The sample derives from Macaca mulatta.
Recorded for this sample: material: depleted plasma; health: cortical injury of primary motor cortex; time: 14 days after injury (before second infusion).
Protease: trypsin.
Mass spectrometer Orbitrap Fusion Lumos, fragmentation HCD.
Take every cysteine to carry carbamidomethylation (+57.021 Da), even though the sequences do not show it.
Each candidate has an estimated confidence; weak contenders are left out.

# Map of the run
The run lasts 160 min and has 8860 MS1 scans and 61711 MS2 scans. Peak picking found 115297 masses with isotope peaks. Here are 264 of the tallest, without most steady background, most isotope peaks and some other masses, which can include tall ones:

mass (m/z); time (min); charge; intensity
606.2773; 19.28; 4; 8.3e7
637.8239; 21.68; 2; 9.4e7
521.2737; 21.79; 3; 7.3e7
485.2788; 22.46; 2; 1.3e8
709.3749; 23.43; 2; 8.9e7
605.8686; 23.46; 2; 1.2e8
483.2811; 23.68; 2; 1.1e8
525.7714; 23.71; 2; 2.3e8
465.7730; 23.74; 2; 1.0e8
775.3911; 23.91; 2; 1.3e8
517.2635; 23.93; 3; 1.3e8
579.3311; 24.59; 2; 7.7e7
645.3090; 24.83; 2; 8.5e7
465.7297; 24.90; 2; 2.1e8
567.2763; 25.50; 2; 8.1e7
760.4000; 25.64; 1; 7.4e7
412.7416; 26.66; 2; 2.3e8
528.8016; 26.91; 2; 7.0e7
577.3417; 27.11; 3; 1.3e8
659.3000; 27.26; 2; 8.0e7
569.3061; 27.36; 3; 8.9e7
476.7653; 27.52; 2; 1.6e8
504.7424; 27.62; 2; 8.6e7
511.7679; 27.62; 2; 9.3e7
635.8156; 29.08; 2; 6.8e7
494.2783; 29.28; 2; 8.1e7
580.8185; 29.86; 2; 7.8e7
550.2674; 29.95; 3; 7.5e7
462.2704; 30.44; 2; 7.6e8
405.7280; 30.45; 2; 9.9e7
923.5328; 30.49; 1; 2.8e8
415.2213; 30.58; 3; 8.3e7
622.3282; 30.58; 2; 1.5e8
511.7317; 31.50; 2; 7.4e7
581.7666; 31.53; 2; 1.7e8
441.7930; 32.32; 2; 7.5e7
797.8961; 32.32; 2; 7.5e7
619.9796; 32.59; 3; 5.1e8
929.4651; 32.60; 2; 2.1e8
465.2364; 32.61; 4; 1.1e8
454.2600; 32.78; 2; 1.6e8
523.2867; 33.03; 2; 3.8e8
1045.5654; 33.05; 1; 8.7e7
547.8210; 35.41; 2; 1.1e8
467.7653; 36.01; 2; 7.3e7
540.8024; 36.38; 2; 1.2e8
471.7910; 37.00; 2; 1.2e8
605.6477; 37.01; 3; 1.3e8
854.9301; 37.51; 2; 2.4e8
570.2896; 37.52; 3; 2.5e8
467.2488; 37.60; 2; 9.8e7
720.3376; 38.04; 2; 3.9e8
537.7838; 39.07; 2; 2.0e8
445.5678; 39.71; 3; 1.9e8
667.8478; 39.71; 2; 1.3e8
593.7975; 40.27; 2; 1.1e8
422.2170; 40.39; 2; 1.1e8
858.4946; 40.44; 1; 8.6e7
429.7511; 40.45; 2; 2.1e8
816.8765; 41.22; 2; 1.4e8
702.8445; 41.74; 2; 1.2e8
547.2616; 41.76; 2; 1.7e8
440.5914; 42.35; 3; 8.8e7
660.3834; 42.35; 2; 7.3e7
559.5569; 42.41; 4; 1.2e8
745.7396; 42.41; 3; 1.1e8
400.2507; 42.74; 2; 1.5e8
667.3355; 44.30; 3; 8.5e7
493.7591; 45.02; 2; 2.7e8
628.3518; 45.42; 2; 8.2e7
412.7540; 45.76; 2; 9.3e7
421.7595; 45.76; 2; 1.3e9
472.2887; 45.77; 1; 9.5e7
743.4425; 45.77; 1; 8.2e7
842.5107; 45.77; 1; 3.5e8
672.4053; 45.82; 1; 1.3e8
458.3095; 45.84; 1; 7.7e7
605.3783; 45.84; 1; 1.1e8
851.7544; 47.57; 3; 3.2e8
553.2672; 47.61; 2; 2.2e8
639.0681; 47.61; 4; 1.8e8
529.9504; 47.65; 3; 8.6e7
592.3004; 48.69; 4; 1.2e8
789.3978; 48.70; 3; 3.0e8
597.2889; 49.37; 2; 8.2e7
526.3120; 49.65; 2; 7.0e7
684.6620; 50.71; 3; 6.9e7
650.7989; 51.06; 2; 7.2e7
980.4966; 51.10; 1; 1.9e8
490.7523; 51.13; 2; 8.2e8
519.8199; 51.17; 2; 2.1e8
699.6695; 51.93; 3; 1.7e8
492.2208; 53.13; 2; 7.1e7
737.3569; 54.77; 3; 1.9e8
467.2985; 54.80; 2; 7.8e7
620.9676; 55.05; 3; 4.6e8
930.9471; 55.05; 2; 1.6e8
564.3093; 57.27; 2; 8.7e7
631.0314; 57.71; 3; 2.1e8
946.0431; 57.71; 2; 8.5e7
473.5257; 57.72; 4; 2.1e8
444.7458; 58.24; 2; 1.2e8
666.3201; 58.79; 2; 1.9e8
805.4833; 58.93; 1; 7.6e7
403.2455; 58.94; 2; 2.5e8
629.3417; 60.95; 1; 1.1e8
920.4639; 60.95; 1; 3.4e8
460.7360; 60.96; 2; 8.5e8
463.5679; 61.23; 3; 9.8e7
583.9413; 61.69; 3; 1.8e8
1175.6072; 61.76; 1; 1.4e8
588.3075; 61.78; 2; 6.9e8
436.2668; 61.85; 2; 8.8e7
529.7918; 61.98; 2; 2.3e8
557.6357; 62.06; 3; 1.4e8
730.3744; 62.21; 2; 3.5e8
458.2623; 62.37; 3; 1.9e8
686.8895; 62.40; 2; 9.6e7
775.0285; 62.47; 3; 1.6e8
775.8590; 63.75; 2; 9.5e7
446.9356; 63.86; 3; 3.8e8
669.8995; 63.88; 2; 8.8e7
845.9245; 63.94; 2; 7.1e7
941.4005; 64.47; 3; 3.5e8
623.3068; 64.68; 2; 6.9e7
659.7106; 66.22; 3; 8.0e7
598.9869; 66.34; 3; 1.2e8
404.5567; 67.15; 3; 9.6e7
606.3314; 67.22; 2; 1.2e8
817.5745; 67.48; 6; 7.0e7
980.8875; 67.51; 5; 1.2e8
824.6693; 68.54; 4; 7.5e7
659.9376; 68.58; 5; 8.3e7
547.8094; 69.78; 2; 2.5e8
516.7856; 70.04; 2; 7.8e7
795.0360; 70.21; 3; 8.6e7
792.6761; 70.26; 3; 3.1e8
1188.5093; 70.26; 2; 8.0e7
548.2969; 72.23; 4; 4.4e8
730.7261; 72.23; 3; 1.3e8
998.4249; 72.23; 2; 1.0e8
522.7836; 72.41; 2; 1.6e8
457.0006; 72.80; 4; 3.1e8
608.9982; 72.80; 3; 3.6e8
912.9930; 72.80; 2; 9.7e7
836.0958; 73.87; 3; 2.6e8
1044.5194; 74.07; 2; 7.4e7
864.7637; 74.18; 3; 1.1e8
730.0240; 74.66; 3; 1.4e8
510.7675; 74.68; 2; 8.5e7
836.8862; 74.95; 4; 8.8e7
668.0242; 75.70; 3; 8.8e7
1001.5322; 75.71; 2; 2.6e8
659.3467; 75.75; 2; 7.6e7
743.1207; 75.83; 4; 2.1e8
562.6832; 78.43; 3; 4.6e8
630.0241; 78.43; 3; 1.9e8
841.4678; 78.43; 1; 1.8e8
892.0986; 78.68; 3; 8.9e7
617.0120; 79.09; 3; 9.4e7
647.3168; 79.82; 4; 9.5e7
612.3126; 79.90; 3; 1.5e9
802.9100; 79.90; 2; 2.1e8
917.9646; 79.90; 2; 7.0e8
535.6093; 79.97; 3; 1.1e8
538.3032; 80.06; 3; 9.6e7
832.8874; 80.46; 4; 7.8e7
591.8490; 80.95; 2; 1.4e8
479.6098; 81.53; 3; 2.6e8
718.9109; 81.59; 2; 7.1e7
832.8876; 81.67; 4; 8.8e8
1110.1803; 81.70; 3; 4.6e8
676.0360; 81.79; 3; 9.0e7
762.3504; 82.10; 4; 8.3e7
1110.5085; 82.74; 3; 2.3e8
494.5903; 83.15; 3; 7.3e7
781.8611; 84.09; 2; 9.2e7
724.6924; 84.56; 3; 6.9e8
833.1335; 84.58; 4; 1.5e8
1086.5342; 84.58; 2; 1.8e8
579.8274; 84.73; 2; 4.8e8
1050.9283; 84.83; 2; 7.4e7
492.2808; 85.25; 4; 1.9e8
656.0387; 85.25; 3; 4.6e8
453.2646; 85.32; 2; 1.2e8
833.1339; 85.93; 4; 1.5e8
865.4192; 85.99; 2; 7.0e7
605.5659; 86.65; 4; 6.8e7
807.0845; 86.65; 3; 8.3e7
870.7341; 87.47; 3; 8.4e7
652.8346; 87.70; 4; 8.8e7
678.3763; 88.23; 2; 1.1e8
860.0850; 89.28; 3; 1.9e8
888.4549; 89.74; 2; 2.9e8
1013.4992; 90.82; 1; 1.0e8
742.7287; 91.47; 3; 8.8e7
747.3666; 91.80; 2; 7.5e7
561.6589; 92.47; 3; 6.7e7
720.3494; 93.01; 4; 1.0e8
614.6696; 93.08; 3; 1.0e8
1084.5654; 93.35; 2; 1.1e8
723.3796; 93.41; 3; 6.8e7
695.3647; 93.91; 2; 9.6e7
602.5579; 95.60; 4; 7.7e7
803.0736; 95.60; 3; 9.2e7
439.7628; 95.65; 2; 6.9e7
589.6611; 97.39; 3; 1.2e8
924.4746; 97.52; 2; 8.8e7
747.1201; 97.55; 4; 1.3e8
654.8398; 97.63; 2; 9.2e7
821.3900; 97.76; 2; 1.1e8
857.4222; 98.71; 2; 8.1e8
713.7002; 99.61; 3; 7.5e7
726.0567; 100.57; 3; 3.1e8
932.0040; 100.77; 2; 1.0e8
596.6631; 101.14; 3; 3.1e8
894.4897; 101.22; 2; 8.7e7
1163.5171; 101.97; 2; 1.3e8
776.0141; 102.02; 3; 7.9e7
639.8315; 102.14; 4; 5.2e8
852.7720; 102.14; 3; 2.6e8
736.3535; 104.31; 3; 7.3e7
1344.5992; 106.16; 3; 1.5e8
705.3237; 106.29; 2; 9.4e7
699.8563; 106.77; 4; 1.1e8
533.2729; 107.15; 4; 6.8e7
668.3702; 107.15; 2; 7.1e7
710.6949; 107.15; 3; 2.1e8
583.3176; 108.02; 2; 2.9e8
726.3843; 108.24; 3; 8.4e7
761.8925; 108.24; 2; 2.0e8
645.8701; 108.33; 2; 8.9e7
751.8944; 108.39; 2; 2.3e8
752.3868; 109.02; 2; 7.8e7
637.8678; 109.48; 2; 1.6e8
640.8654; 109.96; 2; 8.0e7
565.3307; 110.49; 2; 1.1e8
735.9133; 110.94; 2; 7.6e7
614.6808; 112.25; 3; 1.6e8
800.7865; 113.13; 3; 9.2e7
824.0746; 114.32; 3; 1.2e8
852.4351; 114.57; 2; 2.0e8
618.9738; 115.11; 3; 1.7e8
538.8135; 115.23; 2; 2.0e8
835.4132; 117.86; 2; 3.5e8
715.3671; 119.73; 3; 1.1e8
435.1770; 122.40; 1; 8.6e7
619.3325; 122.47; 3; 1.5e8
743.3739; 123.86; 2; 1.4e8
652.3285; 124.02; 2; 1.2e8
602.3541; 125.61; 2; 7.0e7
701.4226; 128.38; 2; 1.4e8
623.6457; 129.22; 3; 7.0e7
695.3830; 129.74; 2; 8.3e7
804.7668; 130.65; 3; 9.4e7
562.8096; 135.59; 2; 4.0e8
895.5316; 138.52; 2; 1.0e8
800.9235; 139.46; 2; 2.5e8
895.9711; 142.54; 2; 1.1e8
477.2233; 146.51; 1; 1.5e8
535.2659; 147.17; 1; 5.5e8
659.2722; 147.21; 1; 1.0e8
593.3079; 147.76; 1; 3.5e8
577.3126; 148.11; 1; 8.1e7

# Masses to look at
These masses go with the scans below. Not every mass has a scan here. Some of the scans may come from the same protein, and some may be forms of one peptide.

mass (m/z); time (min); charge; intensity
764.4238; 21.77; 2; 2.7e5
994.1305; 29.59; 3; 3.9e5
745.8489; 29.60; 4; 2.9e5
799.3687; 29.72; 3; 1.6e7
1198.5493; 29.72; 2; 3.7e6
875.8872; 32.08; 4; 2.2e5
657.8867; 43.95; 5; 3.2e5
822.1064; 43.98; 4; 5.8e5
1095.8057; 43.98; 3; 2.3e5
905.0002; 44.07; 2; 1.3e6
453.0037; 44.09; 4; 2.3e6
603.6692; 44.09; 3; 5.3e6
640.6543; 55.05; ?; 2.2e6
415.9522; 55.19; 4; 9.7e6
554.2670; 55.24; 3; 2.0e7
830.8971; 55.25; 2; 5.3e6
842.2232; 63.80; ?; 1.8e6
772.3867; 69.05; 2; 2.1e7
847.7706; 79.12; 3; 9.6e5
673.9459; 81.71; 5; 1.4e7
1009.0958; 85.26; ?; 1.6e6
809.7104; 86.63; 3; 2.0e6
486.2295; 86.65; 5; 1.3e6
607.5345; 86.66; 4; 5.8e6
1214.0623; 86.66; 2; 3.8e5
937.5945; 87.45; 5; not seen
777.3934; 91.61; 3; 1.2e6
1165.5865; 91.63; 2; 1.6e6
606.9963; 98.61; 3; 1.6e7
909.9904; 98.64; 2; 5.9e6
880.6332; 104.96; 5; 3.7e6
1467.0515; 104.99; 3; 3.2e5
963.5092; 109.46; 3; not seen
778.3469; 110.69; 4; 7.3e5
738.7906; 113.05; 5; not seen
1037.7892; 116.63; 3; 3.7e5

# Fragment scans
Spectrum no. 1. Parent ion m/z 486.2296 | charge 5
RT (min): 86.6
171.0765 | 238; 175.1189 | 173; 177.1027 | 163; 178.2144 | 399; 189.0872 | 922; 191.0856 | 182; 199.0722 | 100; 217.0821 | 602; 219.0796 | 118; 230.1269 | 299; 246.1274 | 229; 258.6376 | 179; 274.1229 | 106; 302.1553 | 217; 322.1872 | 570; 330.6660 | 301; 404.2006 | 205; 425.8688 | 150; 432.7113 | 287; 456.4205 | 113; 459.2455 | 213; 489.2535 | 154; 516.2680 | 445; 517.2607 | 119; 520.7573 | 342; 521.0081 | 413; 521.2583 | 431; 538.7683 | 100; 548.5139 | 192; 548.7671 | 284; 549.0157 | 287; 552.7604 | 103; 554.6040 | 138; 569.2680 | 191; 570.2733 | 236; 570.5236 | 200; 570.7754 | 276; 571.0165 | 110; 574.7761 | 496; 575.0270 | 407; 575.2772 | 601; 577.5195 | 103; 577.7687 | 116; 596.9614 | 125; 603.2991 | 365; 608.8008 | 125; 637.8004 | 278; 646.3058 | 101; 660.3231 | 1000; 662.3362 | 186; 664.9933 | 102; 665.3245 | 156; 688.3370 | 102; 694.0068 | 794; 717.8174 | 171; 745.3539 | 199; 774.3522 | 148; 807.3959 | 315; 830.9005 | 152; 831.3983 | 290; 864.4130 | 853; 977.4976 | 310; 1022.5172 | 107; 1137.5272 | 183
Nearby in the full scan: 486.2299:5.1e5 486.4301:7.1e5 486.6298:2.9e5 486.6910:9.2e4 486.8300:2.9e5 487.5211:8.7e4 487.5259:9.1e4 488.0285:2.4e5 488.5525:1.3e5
Shortlist:
1. MSESGFKLLCHCLGFGSGHFR | 99%
From: Fibronectin (FN1, G7N8U7)
Peaks accounted for:
175.12: y1
189.09: internal SE-28
191.09: a2
199.07: internal SE-18
217.08: internal SE
219.08: b2
230.13: y3^2+
246.13: internal LC-28
258.64: y4^2+
274.12: internal LC
302.16: y5^2+
322.19: y2
330.67: y6^2+
404.20: y7^2+
432.71: y8^2+
459.25: y3
489.25: y9^2+
516.27: y4
569.27: y10^2+
596.96: y15^3+
603.30: y5
637.80: y11^2+
660.32: y6
664.99: y17^3+
665.32: y17^3+ iso1
694.01: y18^3+
717.82: y12^2+
774.35: y13^2+
807.40: y7
830.90: y14^2+
831.40: y14^2+ iso1
864.41: y8
977.50: y9
1137.53: y10

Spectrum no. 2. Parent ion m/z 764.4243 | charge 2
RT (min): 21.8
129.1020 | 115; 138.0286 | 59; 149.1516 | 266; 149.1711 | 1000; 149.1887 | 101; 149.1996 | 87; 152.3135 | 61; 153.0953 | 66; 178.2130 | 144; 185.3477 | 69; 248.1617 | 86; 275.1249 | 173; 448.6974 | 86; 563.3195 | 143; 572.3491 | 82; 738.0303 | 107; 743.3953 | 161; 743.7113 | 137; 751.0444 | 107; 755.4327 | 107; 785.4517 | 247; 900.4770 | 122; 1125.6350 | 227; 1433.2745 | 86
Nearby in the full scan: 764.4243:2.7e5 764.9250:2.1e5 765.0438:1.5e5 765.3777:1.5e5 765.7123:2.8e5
Shortlist:
1. VTTTPKN[Deamidated]GPGPTKTK | 90%
From: Fibronectin (FN1, G7N8U7)
Peaks accounted for:
129.10: y1-18
248.16: y2
563.32: y11^2+
743.40: b7
785.45: y8
900.48: y9
1125.64: y11

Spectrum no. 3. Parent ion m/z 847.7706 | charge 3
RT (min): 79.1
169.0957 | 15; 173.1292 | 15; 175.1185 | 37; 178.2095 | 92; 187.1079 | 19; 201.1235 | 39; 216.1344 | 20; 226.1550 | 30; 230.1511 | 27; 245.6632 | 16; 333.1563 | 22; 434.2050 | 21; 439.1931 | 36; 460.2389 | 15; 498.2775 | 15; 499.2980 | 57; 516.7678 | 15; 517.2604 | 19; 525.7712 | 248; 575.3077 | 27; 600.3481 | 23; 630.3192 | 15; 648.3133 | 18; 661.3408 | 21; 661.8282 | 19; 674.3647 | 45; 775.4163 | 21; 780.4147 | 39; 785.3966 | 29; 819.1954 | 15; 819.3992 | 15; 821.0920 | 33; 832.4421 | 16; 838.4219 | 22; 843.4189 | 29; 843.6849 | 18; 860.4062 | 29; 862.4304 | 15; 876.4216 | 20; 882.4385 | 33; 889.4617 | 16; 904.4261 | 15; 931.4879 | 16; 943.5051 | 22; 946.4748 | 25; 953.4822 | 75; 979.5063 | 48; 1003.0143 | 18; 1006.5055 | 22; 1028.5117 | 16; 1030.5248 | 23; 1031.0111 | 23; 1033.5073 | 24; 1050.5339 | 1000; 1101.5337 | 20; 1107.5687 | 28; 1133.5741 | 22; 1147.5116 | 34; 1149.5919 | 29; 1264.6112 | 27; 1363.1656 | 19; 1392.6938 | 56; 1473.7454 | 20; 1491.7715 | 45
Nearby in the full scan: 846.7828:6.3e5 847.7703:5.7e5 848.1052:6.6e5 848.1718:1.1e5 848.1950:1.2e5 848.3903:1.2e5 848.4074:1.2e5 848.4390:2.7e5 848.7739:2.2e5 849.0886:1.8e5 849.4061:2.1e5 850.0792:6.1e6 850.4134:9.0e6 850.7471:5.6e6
Shortlist:
1. TKTETITGFQVDAVPAN[Ammonia-loss]GQTPVQR | 40%
2. TKTETITGFQVDAVPANGQ[Ammonia-loss]TPVQR | 30%
Positional isomers that this scan does not fully resolve.
From: Fibronectin (FN1, G7N8U7), if the peptide is right
Peaks accounted for, assuming the first:
169.10: internal PA
175.12: y1
230.15: b2
333.16: internal GFQ
434.21: internal TGFQ
460.24: b4
499.30: y4
516.77: y10-18^2+
517.26: y10-17^2+
525.77: y10^2+
575.31: y11^2+
600.35: y5
661.34: b12^2+
674.36: b6
775.42: b7
832.44: b8
882.44: y8
953.48: y9
979.51: b9
1033.51: y10-17
1050.53: y10
1107.57: b10
1149.59: y11
1392.69: b13
1473.75: b14-18
1491.77: b14

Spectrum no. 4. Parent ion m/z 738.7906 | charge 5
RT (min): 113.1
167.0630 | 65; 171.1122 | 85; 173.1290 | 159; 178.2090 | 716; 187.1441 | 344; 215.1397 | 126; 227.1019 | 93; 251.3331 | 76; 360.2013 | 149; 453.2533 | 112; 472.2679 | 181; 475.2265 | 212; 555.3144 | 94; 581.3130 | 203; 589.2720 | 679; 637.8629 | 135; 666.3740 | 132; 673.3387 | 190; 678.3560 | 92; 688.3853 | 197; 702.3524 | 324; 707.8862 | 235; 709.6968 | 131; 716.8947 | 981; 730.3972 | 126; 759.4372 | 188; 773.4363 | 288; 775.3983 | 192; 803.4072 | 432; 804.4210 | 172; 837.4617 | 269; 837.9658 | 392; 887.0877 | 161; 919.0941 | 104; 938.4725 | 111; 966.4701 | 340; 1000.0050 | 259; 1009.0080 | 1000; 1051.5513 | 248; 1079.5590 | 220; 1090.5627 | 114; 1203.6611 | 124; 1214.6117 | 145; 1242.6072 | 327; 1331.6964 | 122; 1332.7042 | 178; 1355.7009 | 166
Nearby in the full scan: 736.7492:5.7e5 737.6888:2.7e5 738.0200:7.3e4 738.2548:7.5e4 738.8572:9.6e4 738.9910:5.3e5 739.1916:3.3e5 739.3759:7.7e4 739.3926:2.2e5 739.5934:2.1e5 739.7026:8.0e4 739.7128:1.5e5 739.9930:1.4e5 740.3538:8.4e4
Shortlist:
1. TIKPDVRSYTITGLQPGTDYKIYLYTLNDNAR | 99%
From: Fibronectin (FN1, G7N8U7)
Peaks accounted for:
171.11: internal GL
187.14: a2
215.14: b2
360.20: y3
475.23: y4
555.31: b5
581.31: b10^2+
589.27: y5
637.86: b11^2+
678.36: y11^2+
688.39: b12^2+
702.35: y6
707.89: b13-18^2+
716.89: b13^2+
773.44: b14^2+
803.41: y7
837.46: b15^2+
837.97: b15^2+ iso1
966.47: y8
1000.01: y17-18^2+
1009.01: y17^2+
1079.56: y9
1242.61: y10
1355.70: y11

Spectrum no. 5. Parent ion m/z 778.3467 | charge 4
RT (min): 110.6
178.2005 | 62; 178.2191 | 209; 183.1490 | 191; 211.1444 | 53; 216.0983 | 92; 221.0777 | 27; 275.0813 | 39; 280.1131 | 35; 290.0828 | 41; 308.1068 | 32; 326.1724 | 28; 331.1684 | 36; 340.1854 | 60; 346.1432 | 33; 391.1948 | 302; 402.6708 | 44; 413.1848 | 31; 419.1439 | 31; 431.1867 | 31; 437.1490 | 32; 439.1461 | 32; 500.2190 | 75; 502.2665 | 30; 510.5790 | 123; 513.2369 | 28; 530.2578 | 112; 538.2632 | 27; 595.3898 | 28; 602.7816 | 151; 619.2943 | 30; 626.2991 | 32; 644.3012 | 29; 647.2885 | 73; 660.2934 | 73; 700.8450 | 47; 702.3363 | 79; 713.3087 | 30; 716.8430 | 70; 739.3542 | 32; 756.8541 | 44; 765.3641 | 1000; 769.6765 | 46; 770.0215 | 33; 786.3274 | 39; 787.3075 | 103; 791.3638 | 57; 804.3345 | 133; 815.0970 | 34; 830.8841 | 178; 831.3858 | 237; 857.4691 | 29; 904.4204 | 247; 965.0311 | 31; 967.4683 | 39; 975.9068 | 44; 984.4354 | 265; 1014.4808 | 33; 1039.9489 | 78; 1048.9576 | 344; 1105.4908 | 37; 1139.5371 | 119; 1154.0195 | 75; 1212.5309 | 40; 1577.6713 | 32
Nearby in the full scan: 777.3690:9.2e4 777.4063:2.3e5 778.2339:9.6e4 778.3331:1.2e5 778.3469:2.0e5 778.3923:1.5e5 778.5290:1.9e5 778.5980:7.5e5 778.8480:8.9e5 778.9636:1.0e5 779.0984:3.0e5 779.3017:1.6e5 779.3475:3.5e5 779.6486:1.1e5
Shortlist:
1. TNTNVNCPIECFMPLDVQADREDSRE | 99%
From: Fibronectin (FN1, G7N8U7)
Peaks accounted for:
183.15: internal PI-28
211.14: internal PI
216.10: b2
275.08: internal NC
280.11: internal CF-28
290.08: internal EC
308.11: internal CF
326.17: internal PLD
340.19: internal PIE
391.19: y3
431.19: b4
437.15: internal ECF
439.15: internal CFM
500.22: internal CPIE
502.27: a5
510.58: y13^3+
513.24: b5-17
530.26: b5
602.78: y10^2+
644.30: b6
647.29: internal PIECF
660.29: y11^2+
716.84: y12^2+
756.85: y13-17^2+
765.36: y13^2+
786.33: b7-18
787.31: b7-17
791.36: y6
804.33: b7
830.88: y14^2+
831.39: y14^2+ iso1
904.42: y15^2+
984.44: y16^2+
1039.95: y17-18^2+
1048.96: y17^2+
1105.49: y9
1154.02: y19^2+

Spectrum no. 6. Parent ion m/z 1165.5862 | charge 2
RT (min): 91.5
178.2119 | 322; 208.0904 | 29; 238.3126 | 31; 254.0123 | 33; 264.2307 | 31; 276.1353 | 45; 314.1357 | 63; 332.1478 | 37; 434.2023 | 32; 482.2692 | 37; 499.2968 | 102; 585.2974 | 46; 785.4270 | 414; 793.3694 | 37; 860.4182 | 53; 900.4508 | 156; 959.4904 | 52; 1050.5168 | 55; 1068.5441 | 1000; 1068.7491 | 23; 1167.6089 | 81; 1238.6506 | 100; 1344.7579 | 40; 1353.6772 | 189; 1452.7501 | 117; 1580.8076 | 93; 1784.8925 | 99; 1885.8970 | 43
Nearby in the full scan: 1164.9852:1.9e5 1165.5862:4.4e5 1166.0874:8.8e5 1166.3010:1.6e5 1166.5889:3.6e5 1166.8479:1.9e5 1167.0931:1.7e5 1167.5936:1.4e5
Shortlist:
1. TETITGFQVDAVPAN[Deamidated]GQTPVQR | 99%
From: Fibronectin (FN1, G7N8U7)
Peaks accounted for:
276.14: internal FQ
314.14: b3-18
332.15: b3
434.20: internal TGFQ
482.27: y4-17
499.30: y4
585.30: b6-18
785.43: y7
860.42: b8-18
900.45: y8
959.49: b9-18
1068.54: y10
1167.61: y11
1238.65: y12
1353.68: y13
1452.75: y14
1580.81: y15
1784.89: y17

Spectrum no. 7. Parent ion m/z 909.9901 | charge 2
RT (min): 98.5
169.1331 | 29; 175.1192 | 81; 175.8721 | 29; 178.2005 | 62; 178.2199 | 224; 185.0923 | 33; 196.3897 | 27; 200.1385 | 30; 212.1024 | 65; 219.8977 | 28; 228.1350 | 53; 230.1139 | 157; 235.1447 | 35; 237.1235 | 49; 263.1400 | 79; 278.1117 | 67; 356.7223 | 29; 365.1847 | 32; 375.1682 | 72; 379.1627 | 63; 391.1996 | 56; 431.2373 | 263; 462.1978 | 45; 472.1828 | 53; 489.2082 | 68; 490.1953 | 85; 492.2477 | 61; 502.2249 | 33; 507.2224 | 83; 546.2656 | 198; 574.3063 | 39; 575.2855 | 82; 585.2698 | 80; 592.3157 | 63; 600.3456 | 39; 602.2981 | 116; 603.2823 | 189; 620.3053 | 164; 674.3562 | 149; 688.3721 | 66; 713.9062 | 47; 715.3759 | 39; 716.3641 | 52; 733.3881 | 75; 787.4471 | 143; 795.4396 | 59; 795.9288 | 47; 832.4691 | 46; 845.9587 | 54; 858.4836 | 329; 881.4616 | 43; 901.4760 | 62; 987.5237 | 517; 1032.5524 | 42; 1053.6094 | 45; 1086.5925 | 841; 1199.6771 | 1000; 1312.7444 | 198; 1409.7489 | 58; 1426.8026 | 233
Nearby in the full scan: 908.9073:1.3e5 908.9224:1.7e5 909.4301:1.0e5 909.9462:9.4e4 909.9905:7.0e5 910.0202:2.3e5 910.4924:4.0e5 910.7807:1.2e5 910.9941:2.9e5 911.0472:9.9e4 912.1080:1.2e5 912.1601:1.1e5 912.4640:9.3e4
Shortlist:
1. GATYNIIVEALKDQQR | 99%
From: Fibronectin (FN1, G7N8U7)
Peaks accounted for:
175.12: y1
200.14: internal NI-28
212.10: b3-18
228.14: internal NI
230.11: b3
278.11: internal YN
375.17: b4-18
379.16: internal TYN
391.20: internal YNI
431.24: y3
489.21: b5-18
490.20: b5-17
492.25: internal TYNI
507.22: b5
546.27: y4
600.35: y10^2+
602.30: b6-18
603.28: b6-17
620.31: b6
674.36: y5
713.91: y12^2+
715.38: b7-18
716.36: b7-17
733.39: b7
787.45: y6
795.44: y13^2+
832.47: b8
845.96: y14^2+
858.48: y7
901.48: p-17^2+
987.52: y8
1032.55: b10
1086.59: y9
1199.68: y10
1312.74: y11
1426.80: y12

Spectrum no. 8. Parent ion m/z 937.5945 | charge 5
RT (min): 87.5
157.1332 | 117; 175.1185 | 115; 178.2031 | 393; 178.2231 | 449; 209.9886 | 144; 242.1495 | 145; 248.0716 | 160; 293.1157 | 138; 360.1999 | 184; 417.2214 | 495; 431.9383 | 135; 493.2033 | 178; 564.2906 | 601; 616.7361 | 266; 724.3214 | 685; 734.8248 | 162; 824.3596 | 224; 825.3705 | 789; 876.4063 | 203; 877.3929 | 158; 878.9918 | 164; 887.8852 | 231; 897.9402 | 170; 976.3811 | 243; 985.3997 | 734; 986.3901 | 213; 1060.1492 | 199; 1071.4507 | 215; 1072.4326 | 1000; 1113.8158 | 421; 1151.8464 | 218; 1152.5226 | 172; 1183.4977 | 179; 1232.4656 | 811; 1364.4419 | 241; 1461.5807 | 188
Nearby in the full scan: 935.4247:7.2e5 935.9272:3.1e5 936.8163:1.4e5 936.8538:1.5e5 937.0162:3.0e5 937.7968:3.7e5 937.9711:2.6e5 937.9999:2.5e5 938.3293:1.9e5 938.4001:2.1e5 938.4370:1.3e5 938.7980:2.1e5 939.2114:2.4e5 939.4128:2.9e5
Shortlist:
1. CDPHEATCYDDGKTYHVGEQWQKEYLGAICSCTCFGGQR | 90%
From: Fibronectin (FN1, G7N8U7)
Peaks accounted for:
175.12: y1
242.15: internal LGA
248.07: a2
293.12: internal EY
360.20: y3
417.22: y4
493.20: y8^2+
564.29: y5
616.74: y10^2+
724.32: y6
825.37: y7
985.40: y8
1072.43: y9
1113.82: b28^3+
1232.47: y10

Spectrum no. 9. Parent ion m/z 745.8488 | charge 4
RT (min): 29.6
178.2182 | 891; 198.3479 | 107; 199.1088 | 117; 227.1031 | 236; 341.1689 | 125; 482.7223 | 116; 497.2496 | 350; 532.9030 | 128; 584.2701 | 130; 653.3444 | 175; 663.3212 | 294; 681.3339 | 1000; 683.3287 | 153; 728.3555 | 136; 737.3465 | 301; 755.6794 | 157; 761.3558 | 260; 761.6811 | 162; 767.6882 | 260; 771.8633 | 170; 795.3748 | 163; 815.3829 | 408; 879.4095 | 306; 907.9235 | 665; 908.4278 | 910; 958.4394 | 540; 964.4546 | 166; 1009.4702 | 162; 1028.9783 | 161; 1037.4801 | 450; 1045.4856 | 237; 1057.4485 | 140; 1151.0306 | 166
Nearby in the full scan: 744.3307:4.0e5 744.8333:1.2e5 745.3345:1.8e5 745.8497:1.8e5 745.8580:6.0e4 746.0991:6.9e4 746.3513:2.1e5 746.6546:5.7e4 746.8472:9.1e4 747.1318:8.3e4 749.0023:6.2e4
Shortlist:
1. RPGGEPSPEGTTGQSYNQYSQRYHQR | 90%
From: Fibronectin (FN1, G7N8U7)
Peaks accounted for:
199.11: internal EP-28
227.10: internal EP
341.17: b7^2+
482.72: b10^2+
497.25: b5
663.32: b7-18
681.33: b7
761.36: b8-17
771.86: y11^2+
815.38: y12^2+
879.41: y13^2+
907.92: y14^2+
908.43: y14^2+ iso1
958.44: y15^2+
964.45: b10
1028.98: y17-17^2+
1037.48: y17^2+

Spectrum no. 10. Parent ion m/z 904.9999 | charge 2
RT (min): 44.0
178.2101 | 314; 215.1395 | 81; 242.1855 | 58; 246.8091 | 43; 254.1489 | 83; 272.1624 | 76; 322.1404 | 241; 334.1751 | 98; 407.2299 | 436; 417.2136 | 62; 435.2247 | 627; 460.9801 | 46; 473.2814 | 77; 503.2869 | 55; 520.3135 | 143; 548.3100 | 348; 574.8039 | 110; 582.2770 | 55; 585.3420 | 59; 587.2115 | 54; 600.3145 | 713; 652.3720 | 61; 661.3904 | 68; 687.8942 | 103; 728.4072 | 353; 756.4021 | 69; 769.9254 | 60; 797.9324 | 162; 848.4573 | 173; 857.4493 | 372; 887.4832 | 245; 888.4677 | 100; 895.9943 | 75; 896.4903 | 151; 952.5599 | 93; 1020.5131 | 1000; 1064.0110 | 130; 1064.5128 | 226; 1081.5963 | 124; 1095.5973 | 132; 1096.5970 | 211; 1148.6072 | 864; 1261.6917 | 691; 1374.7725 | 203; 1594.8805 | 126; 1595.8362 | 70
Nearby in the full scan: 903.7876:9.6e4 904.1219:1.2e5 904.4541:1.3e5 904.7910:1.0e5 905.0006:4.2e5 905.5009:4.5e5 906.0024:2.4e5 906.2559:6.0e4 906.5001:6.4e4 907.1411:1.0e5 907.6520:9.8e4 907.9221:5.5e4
Shortlist:
1. ITGYIIKYEKPGSSPR | 99%
From: Fibronectin (FN1, G7N8U7)
Peaks accounted for:
215.14: b2
242.19: internal IK
254.15: b3-18
272.16: b3
322.14: internal TGY
334.18: internal GYI
407.23: a4
417.21: b4-18
435.22: b4
520.31: a5
548.31: b5
574.80: y10^2+
600.31: y6
661.39: b6
687.89: y12^2+
728.41: y7
797.93: y14^2+
848.46: y15^2+
857.45: y8
895.99: p-18^2+
896.49: p-17^2+
952.56: b8
1020.51: y9
1081.60: b9
1148.61: y10
1261.69: y11
1374.77: y12

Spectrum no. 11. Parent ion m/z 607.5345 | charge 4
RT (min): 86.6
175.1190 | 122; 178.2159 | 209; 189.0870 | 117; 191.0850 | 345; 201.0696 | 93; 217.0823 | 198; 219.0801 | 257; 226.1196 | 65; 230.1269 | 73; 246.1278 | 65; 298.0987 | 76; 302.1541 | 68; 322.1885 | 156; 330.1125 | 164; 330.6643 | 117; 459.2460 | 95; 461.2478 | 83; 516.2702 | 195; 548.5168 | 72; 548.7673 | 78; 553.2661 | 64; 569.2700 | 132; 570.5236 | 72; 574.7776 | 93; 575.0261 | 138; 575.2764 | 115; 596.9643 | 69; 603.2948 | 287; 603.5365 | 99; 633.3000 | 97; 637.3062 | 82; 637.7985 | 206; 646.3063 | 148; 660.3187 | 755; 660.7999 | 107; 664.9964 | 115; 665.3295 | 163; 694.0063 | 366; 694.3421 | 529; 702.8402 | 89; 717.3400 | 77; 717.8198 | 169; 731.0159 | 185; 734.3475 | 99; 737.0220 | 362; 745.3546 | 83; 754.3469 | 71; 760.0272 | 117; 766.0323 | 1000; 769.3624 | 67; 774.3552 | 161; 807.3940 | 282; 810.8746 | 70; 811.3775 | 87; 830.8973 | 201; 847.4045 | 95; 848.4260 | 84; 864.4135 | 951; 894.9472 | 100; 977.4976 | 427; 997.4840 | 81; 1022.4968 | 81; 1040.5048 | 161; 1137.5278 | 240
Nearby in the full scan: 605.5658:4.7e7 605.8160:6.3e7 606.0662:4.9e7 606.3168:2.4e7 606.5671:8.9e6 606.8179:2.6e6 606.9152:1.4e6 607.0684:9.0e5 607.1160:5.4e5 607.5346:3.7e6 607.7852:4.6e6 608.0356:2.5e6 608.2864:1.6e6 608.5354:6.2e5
The same neutral mass as scan 1, at another charge and at about the same time. The peaks in common include that scan's y10^2+, y11^2+, y12^2+, y13^2+, y14^2+, y15^3+, y17^3+ and y18^3+.
Shortlist:
1. MSESGFKLLCHCLGFGSGHFR | 99%
From: Fibronectin (FN1, G7N8U7)
Peaks accounted for:
175.12: y1
189.09: internal SE-28
191.09: a2
201.07: b2-18
217.08: internal SE
219.08: b2
230.13: y3^2+
298.10: internal CH
302.15: y5^2+
322.19: y2
330.11: b3-18
330.66: y6^2+
459.25: y3
516.27: y4
569.27: y10^2+
574.78: y20^4+
575.03: y20^4+ iso1
575.28: y20^4+ iso2
596.96: y15^3+
603.29: y5
637.80: y11^2+
660.32: y6
665.00: y17^3+
665.33: y17^3+ iso1
694.01: y18^3+
694.34: y18^3+ iso1
717.82: y12^2+
737.02: y19^3+
766.03: y20^3+
774.36: y13^2+
807.39: y7
810.87: b14^2+
811.38: b14^2+ iso1
830.90: y14^2+
864.41: y8
894.95: y15^2+
977.50: y9
1040.50: y18^2+
1137.53: y10

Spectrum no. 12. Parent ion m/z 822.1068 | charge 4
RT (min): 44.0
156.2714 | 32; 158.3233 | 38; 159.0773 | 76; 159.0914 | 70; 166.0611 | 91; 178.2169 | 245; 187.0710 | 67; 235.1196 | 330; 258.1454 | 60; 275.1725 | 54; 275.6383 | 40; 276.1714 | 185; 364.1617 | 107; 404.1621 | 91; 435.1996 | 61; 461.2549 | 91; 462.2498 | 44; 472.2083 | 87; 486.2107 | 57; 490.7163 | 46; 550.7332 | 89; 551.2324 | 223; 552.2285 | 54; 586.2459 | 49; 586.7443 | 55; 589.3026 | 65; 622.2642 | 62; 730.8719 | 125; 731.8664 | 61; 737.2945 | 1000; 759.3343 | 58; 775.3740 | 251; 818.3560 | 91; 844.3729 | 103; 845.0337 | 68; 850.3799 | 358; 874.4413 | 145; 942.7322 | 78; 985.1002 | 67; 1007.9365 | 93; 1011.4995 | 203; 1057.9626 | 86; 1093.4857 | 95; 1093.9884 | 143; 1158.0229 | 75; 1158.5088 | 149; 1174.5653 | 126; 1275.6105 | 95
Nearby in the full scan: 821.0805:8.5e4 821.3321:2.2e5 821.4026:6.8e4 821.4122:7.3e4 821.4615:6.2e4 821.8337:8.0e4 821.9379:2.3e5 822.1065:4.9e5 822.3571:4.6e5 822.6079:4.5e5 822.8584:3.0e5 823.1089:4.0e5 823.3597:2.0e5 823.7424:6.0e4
Shortlist:
1. GEFKCDPHEATCYDDGKTYHVGEQWQK | 99%
From: Fibronectin (FN1, G7N8U7)
Peaks accounted for:
159.08: a2
159.09: imm W
187.07: b2
235.12: internal PH
258.15: y2-17
275.17: y2
276.17: internal FK
364.16: internal PHE
404.16: internal KCD
435.20: internal PHEA
461.25: y3
486.21: b8^2+
550.73: b9^2+
551.23: internal FKCD
586.25: b10^2+
586.74: b10^2+ iso1
589.30: y4
622.26: b5
730.87: y12^2+
737.29: b6
775.37: y6
850.38: y21^3+
874.44: y7
1011.50: y8
1057.96: y17^2+
1093.49: y18^2+
1093.99: y18^2+ iso1
1158.02: y19^2+
1174.57: y9
1275.61: y10

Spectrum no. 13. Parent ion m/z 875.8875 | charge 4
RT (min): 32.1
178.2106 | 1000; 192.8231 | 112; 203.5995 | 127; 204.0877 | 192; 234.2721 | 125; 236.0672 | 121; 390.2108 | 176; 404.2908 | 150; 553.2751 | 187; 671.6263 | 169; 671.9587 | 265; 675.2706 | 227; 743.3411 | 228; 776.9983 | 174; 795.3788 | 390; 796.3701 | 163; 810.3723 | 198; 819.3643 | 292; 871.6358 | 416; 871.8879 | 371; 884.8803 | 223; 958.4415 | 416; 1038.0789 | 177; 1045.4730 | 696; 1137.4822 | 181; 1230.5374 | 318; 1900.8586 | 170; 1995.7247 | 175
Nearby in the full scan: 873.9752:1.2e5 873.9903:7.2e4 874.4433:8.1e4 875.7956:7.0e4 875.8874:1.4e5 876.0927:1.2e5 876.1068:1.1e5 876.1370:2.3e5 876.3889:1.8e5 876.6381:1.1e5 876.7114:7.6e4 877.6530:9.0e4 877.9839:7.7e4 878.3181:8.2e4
Shortlist:
1. GWRCDNCRRPGGEPSPEGTTGQSYNQYSQR | 60%
From: Fibronectin (FN1, G7N8U7), if the peptide is right
Peaks accounted for:
390.21: y3
553.28: y4
675.27: b5
795.38: y6
819.36: b22^3+
871.64: p-17^4+
871.89: p-17^4+ iso1
884.88: b15-17^2+
958.44: y7
1045.47: y8

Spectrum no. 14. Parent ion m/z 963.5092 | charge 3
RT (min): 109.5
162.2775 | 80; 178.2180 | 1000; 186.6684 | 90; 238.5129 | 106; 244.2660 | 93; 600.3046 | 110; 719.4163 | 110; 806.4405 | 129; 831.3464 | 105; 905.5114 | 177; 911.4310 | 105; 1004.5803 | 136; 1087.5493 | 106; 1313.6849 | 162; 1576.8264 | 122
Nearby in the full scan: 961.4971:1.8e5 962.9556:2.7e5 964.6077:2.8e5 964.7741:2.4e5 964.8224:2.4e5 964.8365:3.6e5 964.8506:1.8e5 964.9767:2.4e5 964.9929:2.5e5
Shortlist:
1. EKTGPMKEINLAPDSSSVVVSGLMVATK | 60%
From: Fibronectin (FN1, G7N8U7), if the peptide is right
Peaks accounted for:
719.42: y7
806.44: y8
905.51: y9
1004.58: y10
1576.83: y16

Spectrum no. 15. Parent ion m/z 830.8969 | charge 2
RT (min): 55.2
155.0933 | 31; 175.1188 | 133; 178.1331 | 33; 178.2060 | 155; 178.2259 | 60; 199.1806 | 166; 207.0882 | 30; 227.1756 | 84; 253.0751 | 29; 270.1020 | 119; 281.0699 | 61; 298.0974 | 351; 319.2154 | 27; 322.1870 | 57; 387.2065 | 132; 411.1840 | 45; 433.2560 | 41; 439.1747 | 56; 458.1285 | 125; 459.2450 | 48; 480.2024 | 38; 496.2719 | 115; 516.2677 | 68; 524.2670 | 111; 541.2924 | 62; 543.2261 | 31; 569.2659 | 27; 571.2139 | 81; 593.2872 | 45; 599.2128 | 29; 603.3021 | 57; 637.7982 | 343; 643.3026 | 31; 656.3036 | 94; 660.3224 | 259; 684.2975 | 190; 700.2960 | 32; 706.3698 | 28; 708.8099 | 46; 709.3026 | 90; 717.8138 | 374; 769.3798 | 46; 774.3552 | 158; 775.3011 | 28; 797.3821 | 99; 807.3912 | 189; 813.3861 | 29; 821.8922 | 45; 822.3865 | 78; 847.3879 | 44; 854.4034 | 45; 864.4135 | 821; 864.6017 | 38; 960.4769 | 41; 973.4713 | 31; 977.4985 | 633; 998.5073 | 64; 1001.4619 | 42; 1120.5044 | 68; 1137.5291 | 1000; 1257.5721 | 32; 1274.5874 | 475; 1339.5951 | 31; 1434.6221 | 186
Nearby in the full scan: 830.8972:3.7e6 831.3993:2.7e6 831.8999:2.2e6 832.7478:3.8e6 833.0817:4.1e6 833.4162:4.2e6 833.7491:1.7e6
Compared with scan 11, the neutral mass is about 766.33 Da lighter. The peaks in common include scan 11's y7, y8, y9, y10, y10^2+, y11^2+, y12^2+ and y13^2+.
Shortlist:
1. LLCHCLGFGSGHFR | 99%
From: Fibronectin (FN1, G7N8U7)
Peaks accounted for:
175.12: y1
199.18: a2
227.18: b2
270.10: internal CH-28
298.10: internal CH
322.19: y2
387.21: b3
411.18: internal LCH
458.13: internal CHC
459.25: y3
496.27: a4
516.27: y4
524.27: b4
569.27: y10^2+
571.21: internal LCHC
603.30: y5
637.80: y11^2+
643.30: y6-17
656.30: a5
660.32: y6
684.30: b5
708.81: y12-18^2+
709.30: y12-17^2+
717.81: y12^2+
774.36: y13^2+
797.38: b6
807.39: y7
821.89: p-18^2+
822.39: p-17^2+
847.39: y8-17
854.40: b7
864.41: y8
960.48: y9-17
977.50: y9
1120.50: y10-17
1137.53: y10
1257.57: y11-17
1274.59: y11
1339.60: b12
1434.62: y12

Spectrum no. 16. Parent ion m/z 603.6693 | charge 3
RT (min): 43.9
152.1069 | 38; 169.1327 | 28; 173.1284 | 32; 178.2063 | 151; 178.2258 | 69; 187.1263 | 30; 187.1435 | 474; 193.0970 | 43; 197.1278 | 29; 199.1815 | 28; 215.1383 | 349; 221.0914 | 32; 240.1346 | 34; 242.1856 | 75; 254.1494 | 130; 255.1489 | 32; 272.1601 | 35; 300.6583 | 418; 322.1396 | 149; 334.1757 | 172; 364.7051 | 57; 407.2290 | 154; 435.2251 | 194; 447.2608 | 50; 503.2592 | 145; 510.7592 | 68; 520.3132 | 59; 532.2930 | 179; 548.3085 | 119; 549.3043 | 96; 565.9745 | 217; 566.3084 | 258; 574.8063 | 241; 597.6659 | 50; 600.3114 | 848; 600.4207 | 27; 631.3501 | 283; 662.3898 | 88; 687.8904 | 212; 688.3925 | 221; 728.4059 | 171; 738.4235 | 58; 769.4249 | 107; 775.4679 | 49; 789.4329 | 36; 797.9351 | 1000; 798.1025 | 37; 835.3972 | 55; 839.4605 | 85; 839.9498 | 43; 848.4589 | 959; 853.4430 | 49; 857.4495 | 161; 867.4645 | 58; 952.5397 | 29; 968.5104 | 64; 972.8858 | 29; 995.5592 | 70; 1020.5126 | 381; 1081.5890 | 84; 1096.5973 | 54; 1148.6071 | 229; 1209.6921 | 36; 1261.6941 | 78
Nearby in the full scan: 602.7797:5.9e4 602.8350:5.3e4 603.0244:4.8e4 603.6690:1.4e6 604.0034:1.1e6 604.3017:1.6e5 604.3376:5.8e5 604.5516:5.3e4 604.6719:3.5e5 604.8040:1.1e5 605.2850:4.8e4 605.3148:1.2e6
Same neutral mass as scan 10, in a different charge state and at about the same time. The peaks in common include that scan's y8, y9, y10, y10^2+, y11, y12^2+, y14^2+ and y15^2+.
Shortlist:
1. ITGYIIKYEKPGSSPR | 99%
From: Fibronectin (FN1, G7N8U7)
Peaks accounted for:
187.14: a2
193.10: internal GY-28
197.13: b2-18
215.14: b2
221.09: internal GY
242.19: internal IK
254.15: b3-18
255.15: y2-17
272.16: b3
300.66: y6^2+
322.14: internal TGY
334.18: internal GYI
364.71: y7^2+
407.23: a4
435.23: b4
447.26: internal GYII
503.26: y5
510.76: y9^2+
520.31: a5
532.29: b9-18^2+
548.31: b5
549.30: internal KYEK
565.97: y15^3+
566.31: y15^3+ iso1
574.81: y10^2+
597.67: p-18^3+
600.31: y6
631.35: y11^2+
687.89: y12^2+
688.39: y12^2+ iso1
728.41: y7
769.42: b14^2+
797.94: y14^2+
839.46: y15-18^2+
839.95: y15-17^2+
848.46: y15^2+
857.45: y8
1020.51: y9
1081.59: b9
1148.61: y10
1209.69: b10
1261.69: y11

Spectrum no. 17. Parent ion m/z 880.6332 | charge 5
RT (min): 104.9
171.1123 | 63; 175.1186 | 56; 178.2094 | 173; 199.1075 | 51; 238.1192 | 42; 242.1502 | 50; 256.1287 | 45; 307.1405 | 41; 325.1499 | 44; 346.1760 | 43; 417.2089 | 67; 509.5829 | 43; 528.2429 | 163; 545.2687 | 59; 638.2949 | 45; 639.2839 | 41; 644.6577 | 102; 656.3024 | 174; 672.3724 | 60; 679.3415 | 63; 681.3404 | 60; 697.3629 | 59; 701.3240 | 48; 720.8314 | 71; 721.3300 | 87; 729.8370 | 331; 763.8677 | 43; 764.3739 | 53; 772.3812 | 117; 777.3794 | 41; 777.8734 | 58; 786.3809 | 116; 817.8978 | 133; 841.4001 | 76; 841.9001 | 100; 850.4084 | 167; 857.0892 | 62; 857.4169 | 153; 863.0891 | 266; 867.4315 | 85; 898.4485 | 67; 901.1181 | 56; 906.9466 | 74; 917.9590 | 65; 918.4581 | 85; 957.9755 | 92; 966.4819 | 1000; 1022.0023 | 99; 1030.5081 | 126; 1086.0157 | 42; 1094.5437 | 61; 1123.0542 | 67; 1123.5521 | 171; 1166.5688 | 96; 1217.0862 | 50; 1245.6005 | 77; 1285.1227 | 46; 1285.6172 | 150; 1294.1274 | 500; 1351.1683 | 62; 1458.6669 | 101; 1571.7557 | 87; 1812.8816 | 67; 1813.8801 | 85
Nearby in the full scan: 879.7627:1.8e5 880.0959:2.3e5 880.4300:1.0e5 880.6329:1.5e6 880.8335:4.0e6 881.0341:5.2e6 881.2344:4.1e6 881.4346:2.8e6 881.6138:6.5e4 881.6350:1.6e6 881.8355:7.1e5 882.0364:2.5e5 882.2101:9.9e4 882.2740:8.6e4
Shortlist:
1. TPFITHPGYDTGNGIQLPGTSGQQPTVGQQMIFEEHGFRR | 99%
From: Fibronectin (FN1, G7N8U7)
Peaks accounted for:
171.11: a2
175.12: y1
199.11: b2
238.12: internal PGT-18
242.15: internal IQ
256.13: internal PGT
346.18: b3
528.24: internal PGTSGQ
644.66: y16^3+
672.37: y5
697.36: b6
701.32: b13^2+
720.83: b14-18^2+
721.33: b14-17^2+
729.84: b14^2+
777.38: b15-18^2+
777.87: b15-17^2+
786.38: b15^2+
817.90: y13^2+
841.40: b16-18^2+
841.90: b16-17^2+
850.41: b16^2+
863.09: y23^3+
867.43: y14^2+
898.45: b17-17^2+
906.95: b17^2+
917.96: y15^2+
918.46: y15^2+ iso1
957.98: y16-17^2+
966.48: y16^2+
1022.00: y17-17^2+
1030.51: y17^2+
1086.02: y18-17^2+
1094.54: y18^2+
1123.05: y19^2+
1123.55: y19^2+ iso1
1166.57: y20^2+
1217.09: y21^2+
1245.60: y22^2+
1285.12: y23-18^2+
1285.62: y23-17^2+
1294.13: y23^2+
1458.67: b14
1571.76: b15
1812.88: b17
1813.88: b17 iso1

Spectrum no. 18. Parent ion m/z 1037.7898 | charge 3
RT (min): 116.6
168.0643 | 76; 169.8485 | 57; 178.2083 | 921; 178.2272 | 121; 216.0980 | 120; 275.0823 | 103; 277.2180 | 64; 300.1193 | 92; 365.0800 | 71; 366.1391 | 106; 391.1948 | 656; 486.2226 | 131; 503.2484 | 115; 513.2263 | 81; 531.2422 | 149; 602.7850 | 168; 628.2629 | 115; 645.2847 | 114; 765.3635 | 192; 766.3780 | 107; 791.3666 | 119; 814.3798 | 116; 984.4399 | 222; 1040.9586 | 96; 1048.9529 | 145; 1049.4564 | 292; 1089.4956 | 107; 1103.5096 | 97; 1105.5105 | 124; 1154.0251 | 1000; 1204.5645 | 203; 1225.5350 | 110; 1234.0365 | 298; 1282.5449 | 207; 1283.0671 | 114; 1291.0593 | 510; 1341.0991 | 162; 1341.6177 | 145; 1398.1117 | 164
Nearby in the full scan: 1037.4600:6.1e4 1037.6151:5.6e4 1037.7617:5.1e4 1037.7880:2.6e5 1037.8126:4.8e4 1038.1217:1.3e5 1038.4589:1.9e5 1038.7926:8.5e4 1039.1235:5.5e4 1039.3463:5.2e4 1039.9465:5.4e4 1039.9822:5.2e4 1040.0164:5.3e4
Against scan 5, this peptide measures about 0.99 Da heavier. Recurring here: that scan's b2, y3, y6, y10^2+, y13^2+, y16^2+, y17^2+ and y19^2+. Moved by the same mass: that scan's b5 to 531.24, b6 to 645.28.
Shortlist:
1. TNTN[Deamidated]VNCPIECFMPLDVQADREDSRE | 65%
From: Fibronectin (FN1, G7N8U7), if the peptide is right
Peaks accounted for:
216.10: b2
275.08: internal NC
300.12: b3-17
391.19: y3
503.25: a5
513.23: b5-18
531.24: b5
602.79: y10^2+
628.26: b6-17
645.28: b6
765.36: y13^2+
791.37: y6
984.44: y16^2+
1048.95: y17^2+
1049.46: y17^2+ iso1
1105.51: y18^2+
1154.03: y19^2+
1204.56: y10
1225.54: y20-17^2+
1234.04: y20^2+
1282.54: y21-17^2+
1291.06: y21^2+
1398.11: y23^2+

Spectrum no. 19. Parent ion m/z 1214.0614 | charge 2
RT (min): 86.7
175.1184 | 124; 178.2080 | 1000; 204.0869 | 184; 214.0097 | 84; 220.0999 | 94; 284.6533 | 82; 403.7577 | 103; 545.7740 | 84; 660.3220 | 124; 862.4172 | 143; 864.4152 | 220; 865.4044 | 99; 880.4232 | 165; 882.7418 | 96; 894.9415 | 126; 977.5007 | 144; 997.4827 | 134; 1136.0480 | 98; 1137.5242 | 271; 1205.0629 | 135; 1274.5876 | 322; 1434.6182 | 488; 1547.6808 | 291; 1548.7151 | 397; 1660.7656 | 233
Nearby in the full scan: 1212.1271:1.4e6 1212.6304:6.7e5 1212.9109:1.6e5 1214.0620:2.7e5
The same neutral mass as scan 11, at another charge and at about the same time. Shared peaks include that scan's y1, y6, y8, y9, y10 and y15^2+.
Shortlist:
1. MSESGFKLLCHCLGFGSGHFR | 99%
From: Fibronectin (FN1, G7N8U7)
Peaks accounted for:
175.12: y1
660.32: y6
862.42: b8-18
864.42: y8
880.42: b8
894.94: y15^2+
977.50: y9
1137.52: y10
1205.06: p-18^2+
1274.59: y11
1434.62: y12
1547.68: y13
1660.77: y14

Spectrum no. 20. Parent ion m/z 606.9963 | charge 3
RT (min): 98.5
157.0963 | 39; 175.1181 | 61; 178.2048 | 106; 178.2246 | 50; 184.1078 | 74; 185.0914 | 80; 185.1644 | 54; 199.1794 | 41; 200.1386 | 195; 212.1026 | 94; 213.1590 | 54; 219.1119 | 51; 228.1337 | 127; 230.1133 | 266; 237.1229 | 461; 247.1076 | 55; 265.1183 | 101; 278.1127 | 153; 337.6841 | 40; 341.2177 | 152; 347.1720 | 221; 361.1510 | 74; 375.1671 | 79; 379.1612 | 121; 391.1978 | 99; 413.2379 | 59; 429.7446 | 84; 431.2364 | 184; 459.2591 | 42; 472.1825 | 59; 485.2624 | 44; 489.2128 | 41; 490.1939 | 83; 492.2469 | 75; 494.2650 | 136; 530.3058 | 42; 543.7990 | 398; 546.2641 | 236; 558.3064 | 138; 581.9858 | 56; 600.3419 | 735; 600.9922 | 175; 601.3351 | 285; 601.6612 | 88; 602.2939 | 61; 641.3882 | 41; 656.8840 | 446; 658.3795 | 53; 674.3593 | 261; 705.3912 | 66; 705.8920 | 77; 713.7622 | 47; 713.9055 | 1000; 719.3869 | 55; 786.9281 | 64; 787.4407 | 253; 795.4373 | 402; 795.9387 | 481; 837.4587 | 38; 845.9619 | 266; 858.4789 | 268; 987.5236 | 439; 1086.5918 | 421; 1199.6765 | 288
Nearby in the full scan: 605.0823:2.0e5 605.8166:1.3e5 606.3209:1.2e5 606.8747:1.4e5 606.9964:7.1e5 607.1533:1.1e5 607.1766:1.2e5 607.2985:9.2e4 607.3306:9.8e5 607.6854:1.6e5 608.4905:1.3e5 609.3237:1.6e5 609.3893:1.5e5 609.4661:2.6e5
The same neutral mass as scan 7, at another charge and at about the same time. The peaks in common include that scan's y7, y8, y9, y10, y10^2+, y12^2+, y13^2+ and y14^2+.
Shortlist:
1. GATYNIIVEALKDQQR | 99%
From: Fibronectin (FN1, G7N8U7)
Peaks accounted for:
175.12: y1
185.16: internal IV-28
200.14: internal NI-28
212.10: b3-18
213.16: internal IV
228.13: internal NI
230.11: b3
237.12: internal TY-28
247.11: internal TY-18
265.12: internal TY
278.11: internal YN
337.68: y5^2+
341.22: internal NII
361.15: internal TYN-18
375.17: b4-18
379.16: internal TYN
391.20: internal YNI
413.24: internal IVEA
429.74: y7^2+
431.24: y3
485.26: y8-18^2+
489.21: b5-18
490.19: b5-17
492.25: internal TYNI
494.27: y8^2+
543.80: y9^2+
546.26: y4
600.34: y10^2+
600.99: p-18^3+
602.29: b6-18
656.88: y11^2+
674.36: y5
705.39: y12-17^2+
705.89: y12-17^2+ iso1
713.91: y12^2+
786.93: y13-17^2+
787.44: y6
795.44: y13^2+
795.94: y13^2+ iso1
845.96: y14^2+
858.48: y7
987.52: y8
1086.59: y9
1199.68: y10

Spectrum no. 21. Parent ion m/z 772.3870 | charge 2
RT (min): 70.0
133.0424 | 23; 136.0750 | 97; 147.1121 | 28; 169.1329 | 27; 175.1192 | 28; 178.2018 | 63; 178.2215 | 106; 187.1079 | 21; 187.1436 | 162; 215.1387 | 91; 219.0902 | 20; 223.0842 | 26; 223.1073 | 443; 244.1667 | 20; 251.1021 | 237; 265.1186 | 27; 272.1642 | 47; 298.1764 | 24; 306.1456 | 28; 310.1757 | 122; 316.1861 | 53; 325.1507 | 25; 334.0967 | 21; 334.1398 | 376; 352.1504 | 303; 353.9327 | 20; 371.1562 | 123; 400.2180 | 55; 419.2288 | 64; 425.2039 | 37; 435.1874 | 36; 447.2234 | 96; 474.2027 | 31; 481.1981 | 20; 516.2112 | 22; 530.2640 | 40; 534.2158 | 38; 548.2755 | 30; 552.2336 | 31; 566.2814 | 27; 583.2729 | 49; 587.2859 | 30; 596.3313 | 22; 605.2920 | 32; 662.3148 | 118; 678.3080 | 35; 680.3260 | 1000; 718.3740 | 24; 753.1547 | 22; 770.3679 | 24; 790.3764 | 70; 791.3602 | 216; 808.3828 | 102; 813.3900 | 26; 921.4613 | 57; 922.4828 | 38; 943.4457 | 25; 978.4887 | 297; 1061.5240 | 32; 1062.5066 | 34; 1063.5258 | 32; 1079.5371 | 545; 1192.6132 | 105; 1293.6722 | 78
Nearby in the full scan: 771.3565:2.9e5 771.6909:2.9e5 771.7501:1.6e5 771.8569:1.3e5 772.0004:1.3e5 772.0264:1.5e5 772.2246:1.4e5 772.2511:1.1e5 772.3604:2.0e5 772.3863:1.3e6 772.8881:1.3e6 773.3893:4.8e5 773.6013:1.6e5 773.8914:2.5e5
Shortlist:
1. SYTITGLQPGTDYK | 99%
From: Fibronectin (FN1, G7N8U7)
Peaks accounted for:
136.08: imm Y
147.11: y1
187.14: internal TI-28
215.14: internal TI
223.11: a2
251.10: b2
265.12: internal YT
298.18: internal TIT-18
310.18: y2
316.19: internal TIT
334.14: b3-18
352.15: b3
371.16: internal PGTD
400.22: internal TGLQ
425.20: y3
447.22: b4-18
534.22: internal PGTDY
548.28: b5-18
566.28: b5
583.27: y5
605.29: b6-18
662.31: y6-18
680.33: y6
718.37: b7-18
790.38: y7-18
791.36: y7-17
808.38: y7
921.46: y8
978.49: y9
1061.52: y10-18
1062.51: y10-17
1079.54: y10
1192.61: y11
1293.67: y12

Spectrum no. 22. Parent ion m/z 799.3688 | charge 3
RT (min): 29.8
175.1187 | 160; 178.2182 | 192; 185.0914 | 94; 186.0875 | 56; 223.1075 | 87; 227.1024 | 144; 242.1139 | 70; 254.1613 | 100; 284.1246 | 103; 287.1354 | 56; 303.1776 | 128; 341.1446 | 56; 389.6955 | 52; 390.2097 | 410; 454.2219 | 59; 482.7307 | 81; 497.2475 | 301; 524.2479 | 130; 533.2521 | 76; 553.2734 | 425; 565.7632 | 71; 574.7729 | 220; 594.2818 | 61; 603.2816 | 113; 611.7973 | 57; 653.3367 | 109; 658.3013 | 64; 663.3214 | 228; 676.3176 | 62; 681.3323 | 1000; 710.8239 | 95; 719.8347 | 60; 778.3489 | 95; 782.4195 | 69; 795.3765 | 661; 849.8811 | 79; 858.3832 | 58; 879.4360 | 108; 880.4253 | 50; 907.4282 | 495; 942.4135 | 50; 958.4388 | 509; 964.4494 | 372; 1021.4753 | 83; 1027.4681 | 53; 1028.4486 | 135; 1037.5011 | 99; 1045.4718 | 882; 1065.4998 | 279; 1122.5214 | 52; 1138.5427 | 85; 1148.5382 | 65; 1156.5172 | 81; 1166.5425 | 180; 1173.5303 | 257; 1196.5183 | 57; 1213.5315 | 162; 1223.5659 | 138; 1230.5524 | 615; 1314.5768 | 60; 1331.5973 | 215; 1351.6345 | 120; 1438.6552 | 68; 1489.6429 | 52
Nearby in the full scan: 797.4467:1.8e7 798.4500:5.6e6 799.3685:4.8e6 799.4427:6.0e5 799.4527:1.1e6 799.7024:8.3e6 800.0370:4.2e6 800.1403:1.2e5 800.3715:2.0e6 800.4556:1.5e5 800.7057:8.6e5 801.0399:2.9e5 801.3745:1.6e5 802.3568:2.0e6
Against scan 9, the neutral mass is about 584.28 Da lighter. Recurring here: scan 9's b5, b7, b10 and b10^2+.
Shortlist:
1. RPGGEPSPEGTTGQSYNQYSQR | 99%
From: Fibronectin (FN1, G7N8U7)
Peaks accounted for:
175.12: y1
185.09: internal PS
186.09: internal GQ
227.10: internal EP
254.16: b2
284.12: internal GEP
287.14: internal TGQ
303.18: y2
341.14: internal PGGE
389.70: b8^2+
390.21: y3
454.22: b9^2+
482.73: b10^2+
497.25: b5
524.25: b11-18^2+
533.25: b11^2+
553.27: y4
574.77: b12-18^2+
603.28: b13-18^2+
653.34: a7
663.32: b7-18
676.32: b14^2+
681.33: b7
710.82: b15-18^2+
719.83: b15^2+
778.35: y6-17
795.38: y6
858.38: b17^2+
879.44: a9
907.43: b9
958.44: y7
964.45: b10
1027.47: y8-18
1028.45: y8-17
1037.50: a11
1045.47: y8
1065.50: b11
1138.54: a12
1148.54: b12-18
1166.54: b12
1173.53: y9
1213.53: y10-17
1223.57: b13
1230.55: y10
1314.58: y11-17
1331.60: y11
1351.63: b14
1438.66: b15

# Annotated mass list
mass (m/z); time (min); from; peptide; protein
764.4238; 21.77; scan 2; VTTTPKN[Deamidated]GPGPTKTK; FN1
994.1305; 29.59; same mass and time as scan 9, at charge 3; RPGGEPSPEGTTGQSYNQYSQRYHQR; FN1
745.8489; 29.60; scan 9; RPGGEPSPEGTTGQSYNQYSQRYHQR; FN1
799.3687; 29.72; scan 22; RPGGEPSPEGTTGQSYNQYSQR; FN1
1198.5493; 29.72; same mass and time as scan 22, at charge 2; RPGGEPSPEGTTGQSYNQYSQR; FN1
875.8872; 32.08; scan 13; GWRCDNCRRPGGEPSPEGTTGQSYNQYSQR (uncertain); FN1, if the peptide is right
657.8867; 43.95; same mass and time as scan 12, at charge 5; GEFKCDPHEATCYDDGKTYHVGEQWQK; FN1
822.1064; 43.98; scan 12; GEFKCDPHEATCYDDGKTYHVGEQWQK; FN1
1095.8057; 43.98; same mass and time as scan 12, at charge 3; GEFKCDPHEATCYDDGKTYHVGEQWQK; FN1
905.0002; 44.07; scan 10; ITGYIIKYEKPGSSPR; FN1
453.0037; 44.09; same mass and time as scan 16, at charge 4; ITGYIIKYEKPGSSPR; FN1
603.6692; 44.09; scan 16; ITGYIIKYEKPGSSPR; FN1
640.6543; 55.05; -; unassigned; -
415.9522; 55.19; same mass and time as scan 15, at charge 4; LLCHCLGFGSGHFR; FN1
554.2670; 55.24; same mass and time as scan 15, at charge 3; LLCHCLGFGSGHFR; FN1
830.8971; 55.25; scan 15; LLCHCLGFGSGHFR; FN1
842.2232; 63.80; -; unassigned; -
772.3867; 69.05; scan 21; SYTITGLQPGTDYK; FN1
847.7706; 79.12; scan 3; TKTETITGFQVDAVPAN[Ammonia-loss]GQTPVQR (only a guess); FN1, if the peptide is right
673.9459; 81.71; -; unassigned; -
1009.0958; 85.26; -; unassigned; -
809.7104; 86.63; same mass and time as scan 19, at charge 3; MSESGFKLLCHCLGFGSGHFR; FN1
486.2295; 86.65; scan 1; MSESGFKLLCHCLGFGSGHFR; FN1
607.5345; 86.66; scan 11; MSESGFKLLCHCLGFGSGHFR; FN1
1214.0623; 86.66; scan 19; MSESGFKLLCHCLGFGSGHFR; FN1
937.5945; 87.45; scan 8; CDPHEATCYDDGKTYHVGEQWQKEYLGAICSCTCFGGQR; FN1
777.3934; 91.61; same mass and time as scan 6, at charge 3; TETITGFQVDAVPAN[Deamidated]GQTPVQR; FN1
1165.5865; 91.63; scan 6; TETITGFQVDAVPAN[Deamidated]GQTPVQR; FN1
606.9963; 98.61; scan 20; GATYNIIVEALKDQQR; FN1
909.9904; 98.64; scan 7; GATYNIIVEALKDQQR; FN1
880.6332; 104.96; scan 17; TPFITHPGYDTGNGIQLPGTSGQQPTVGQQMIFEEHGFRR; FN1
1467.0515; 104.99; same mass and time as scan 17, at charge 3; TPFITHPGYDTGNGIQLPGTSGQQPTVGQQMIFEEHGFRR; FN1
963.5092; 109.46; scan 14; EKTGPMKEINLAPDSSSVVVSGLMVATK (uncertain); FN1, if the peptide is right
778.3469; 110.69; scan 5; TNTNVNCPIECFMPLDVQADREDSRE; FN1
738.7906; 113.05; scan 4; TIKPDVRSYTITGLQPGTDYKIYLYTLNDNAR; FN1
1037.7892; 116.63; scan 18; TNTN[Deamidated]VNCPIECFMPLDVQADREDSRE (uncertain); FN1, if the peptide is right

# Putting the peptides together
- Scans 1, 2, 4, 5, 6, 7, 8, 9, 10, 11, 12, 15, 16, 17, 19, 20, 21 and 22: 14 peptides of Fibronectin (FN1, G7N8U7). These scans cover residues 1665-1679, 1929-1982, 2021-2036, 2111-2150, 2256-2271, 2315-2335, 2375-2417 and 2426-2477 of its 2477 residues. Scans 3, 13, 14 and 18 may belong here too.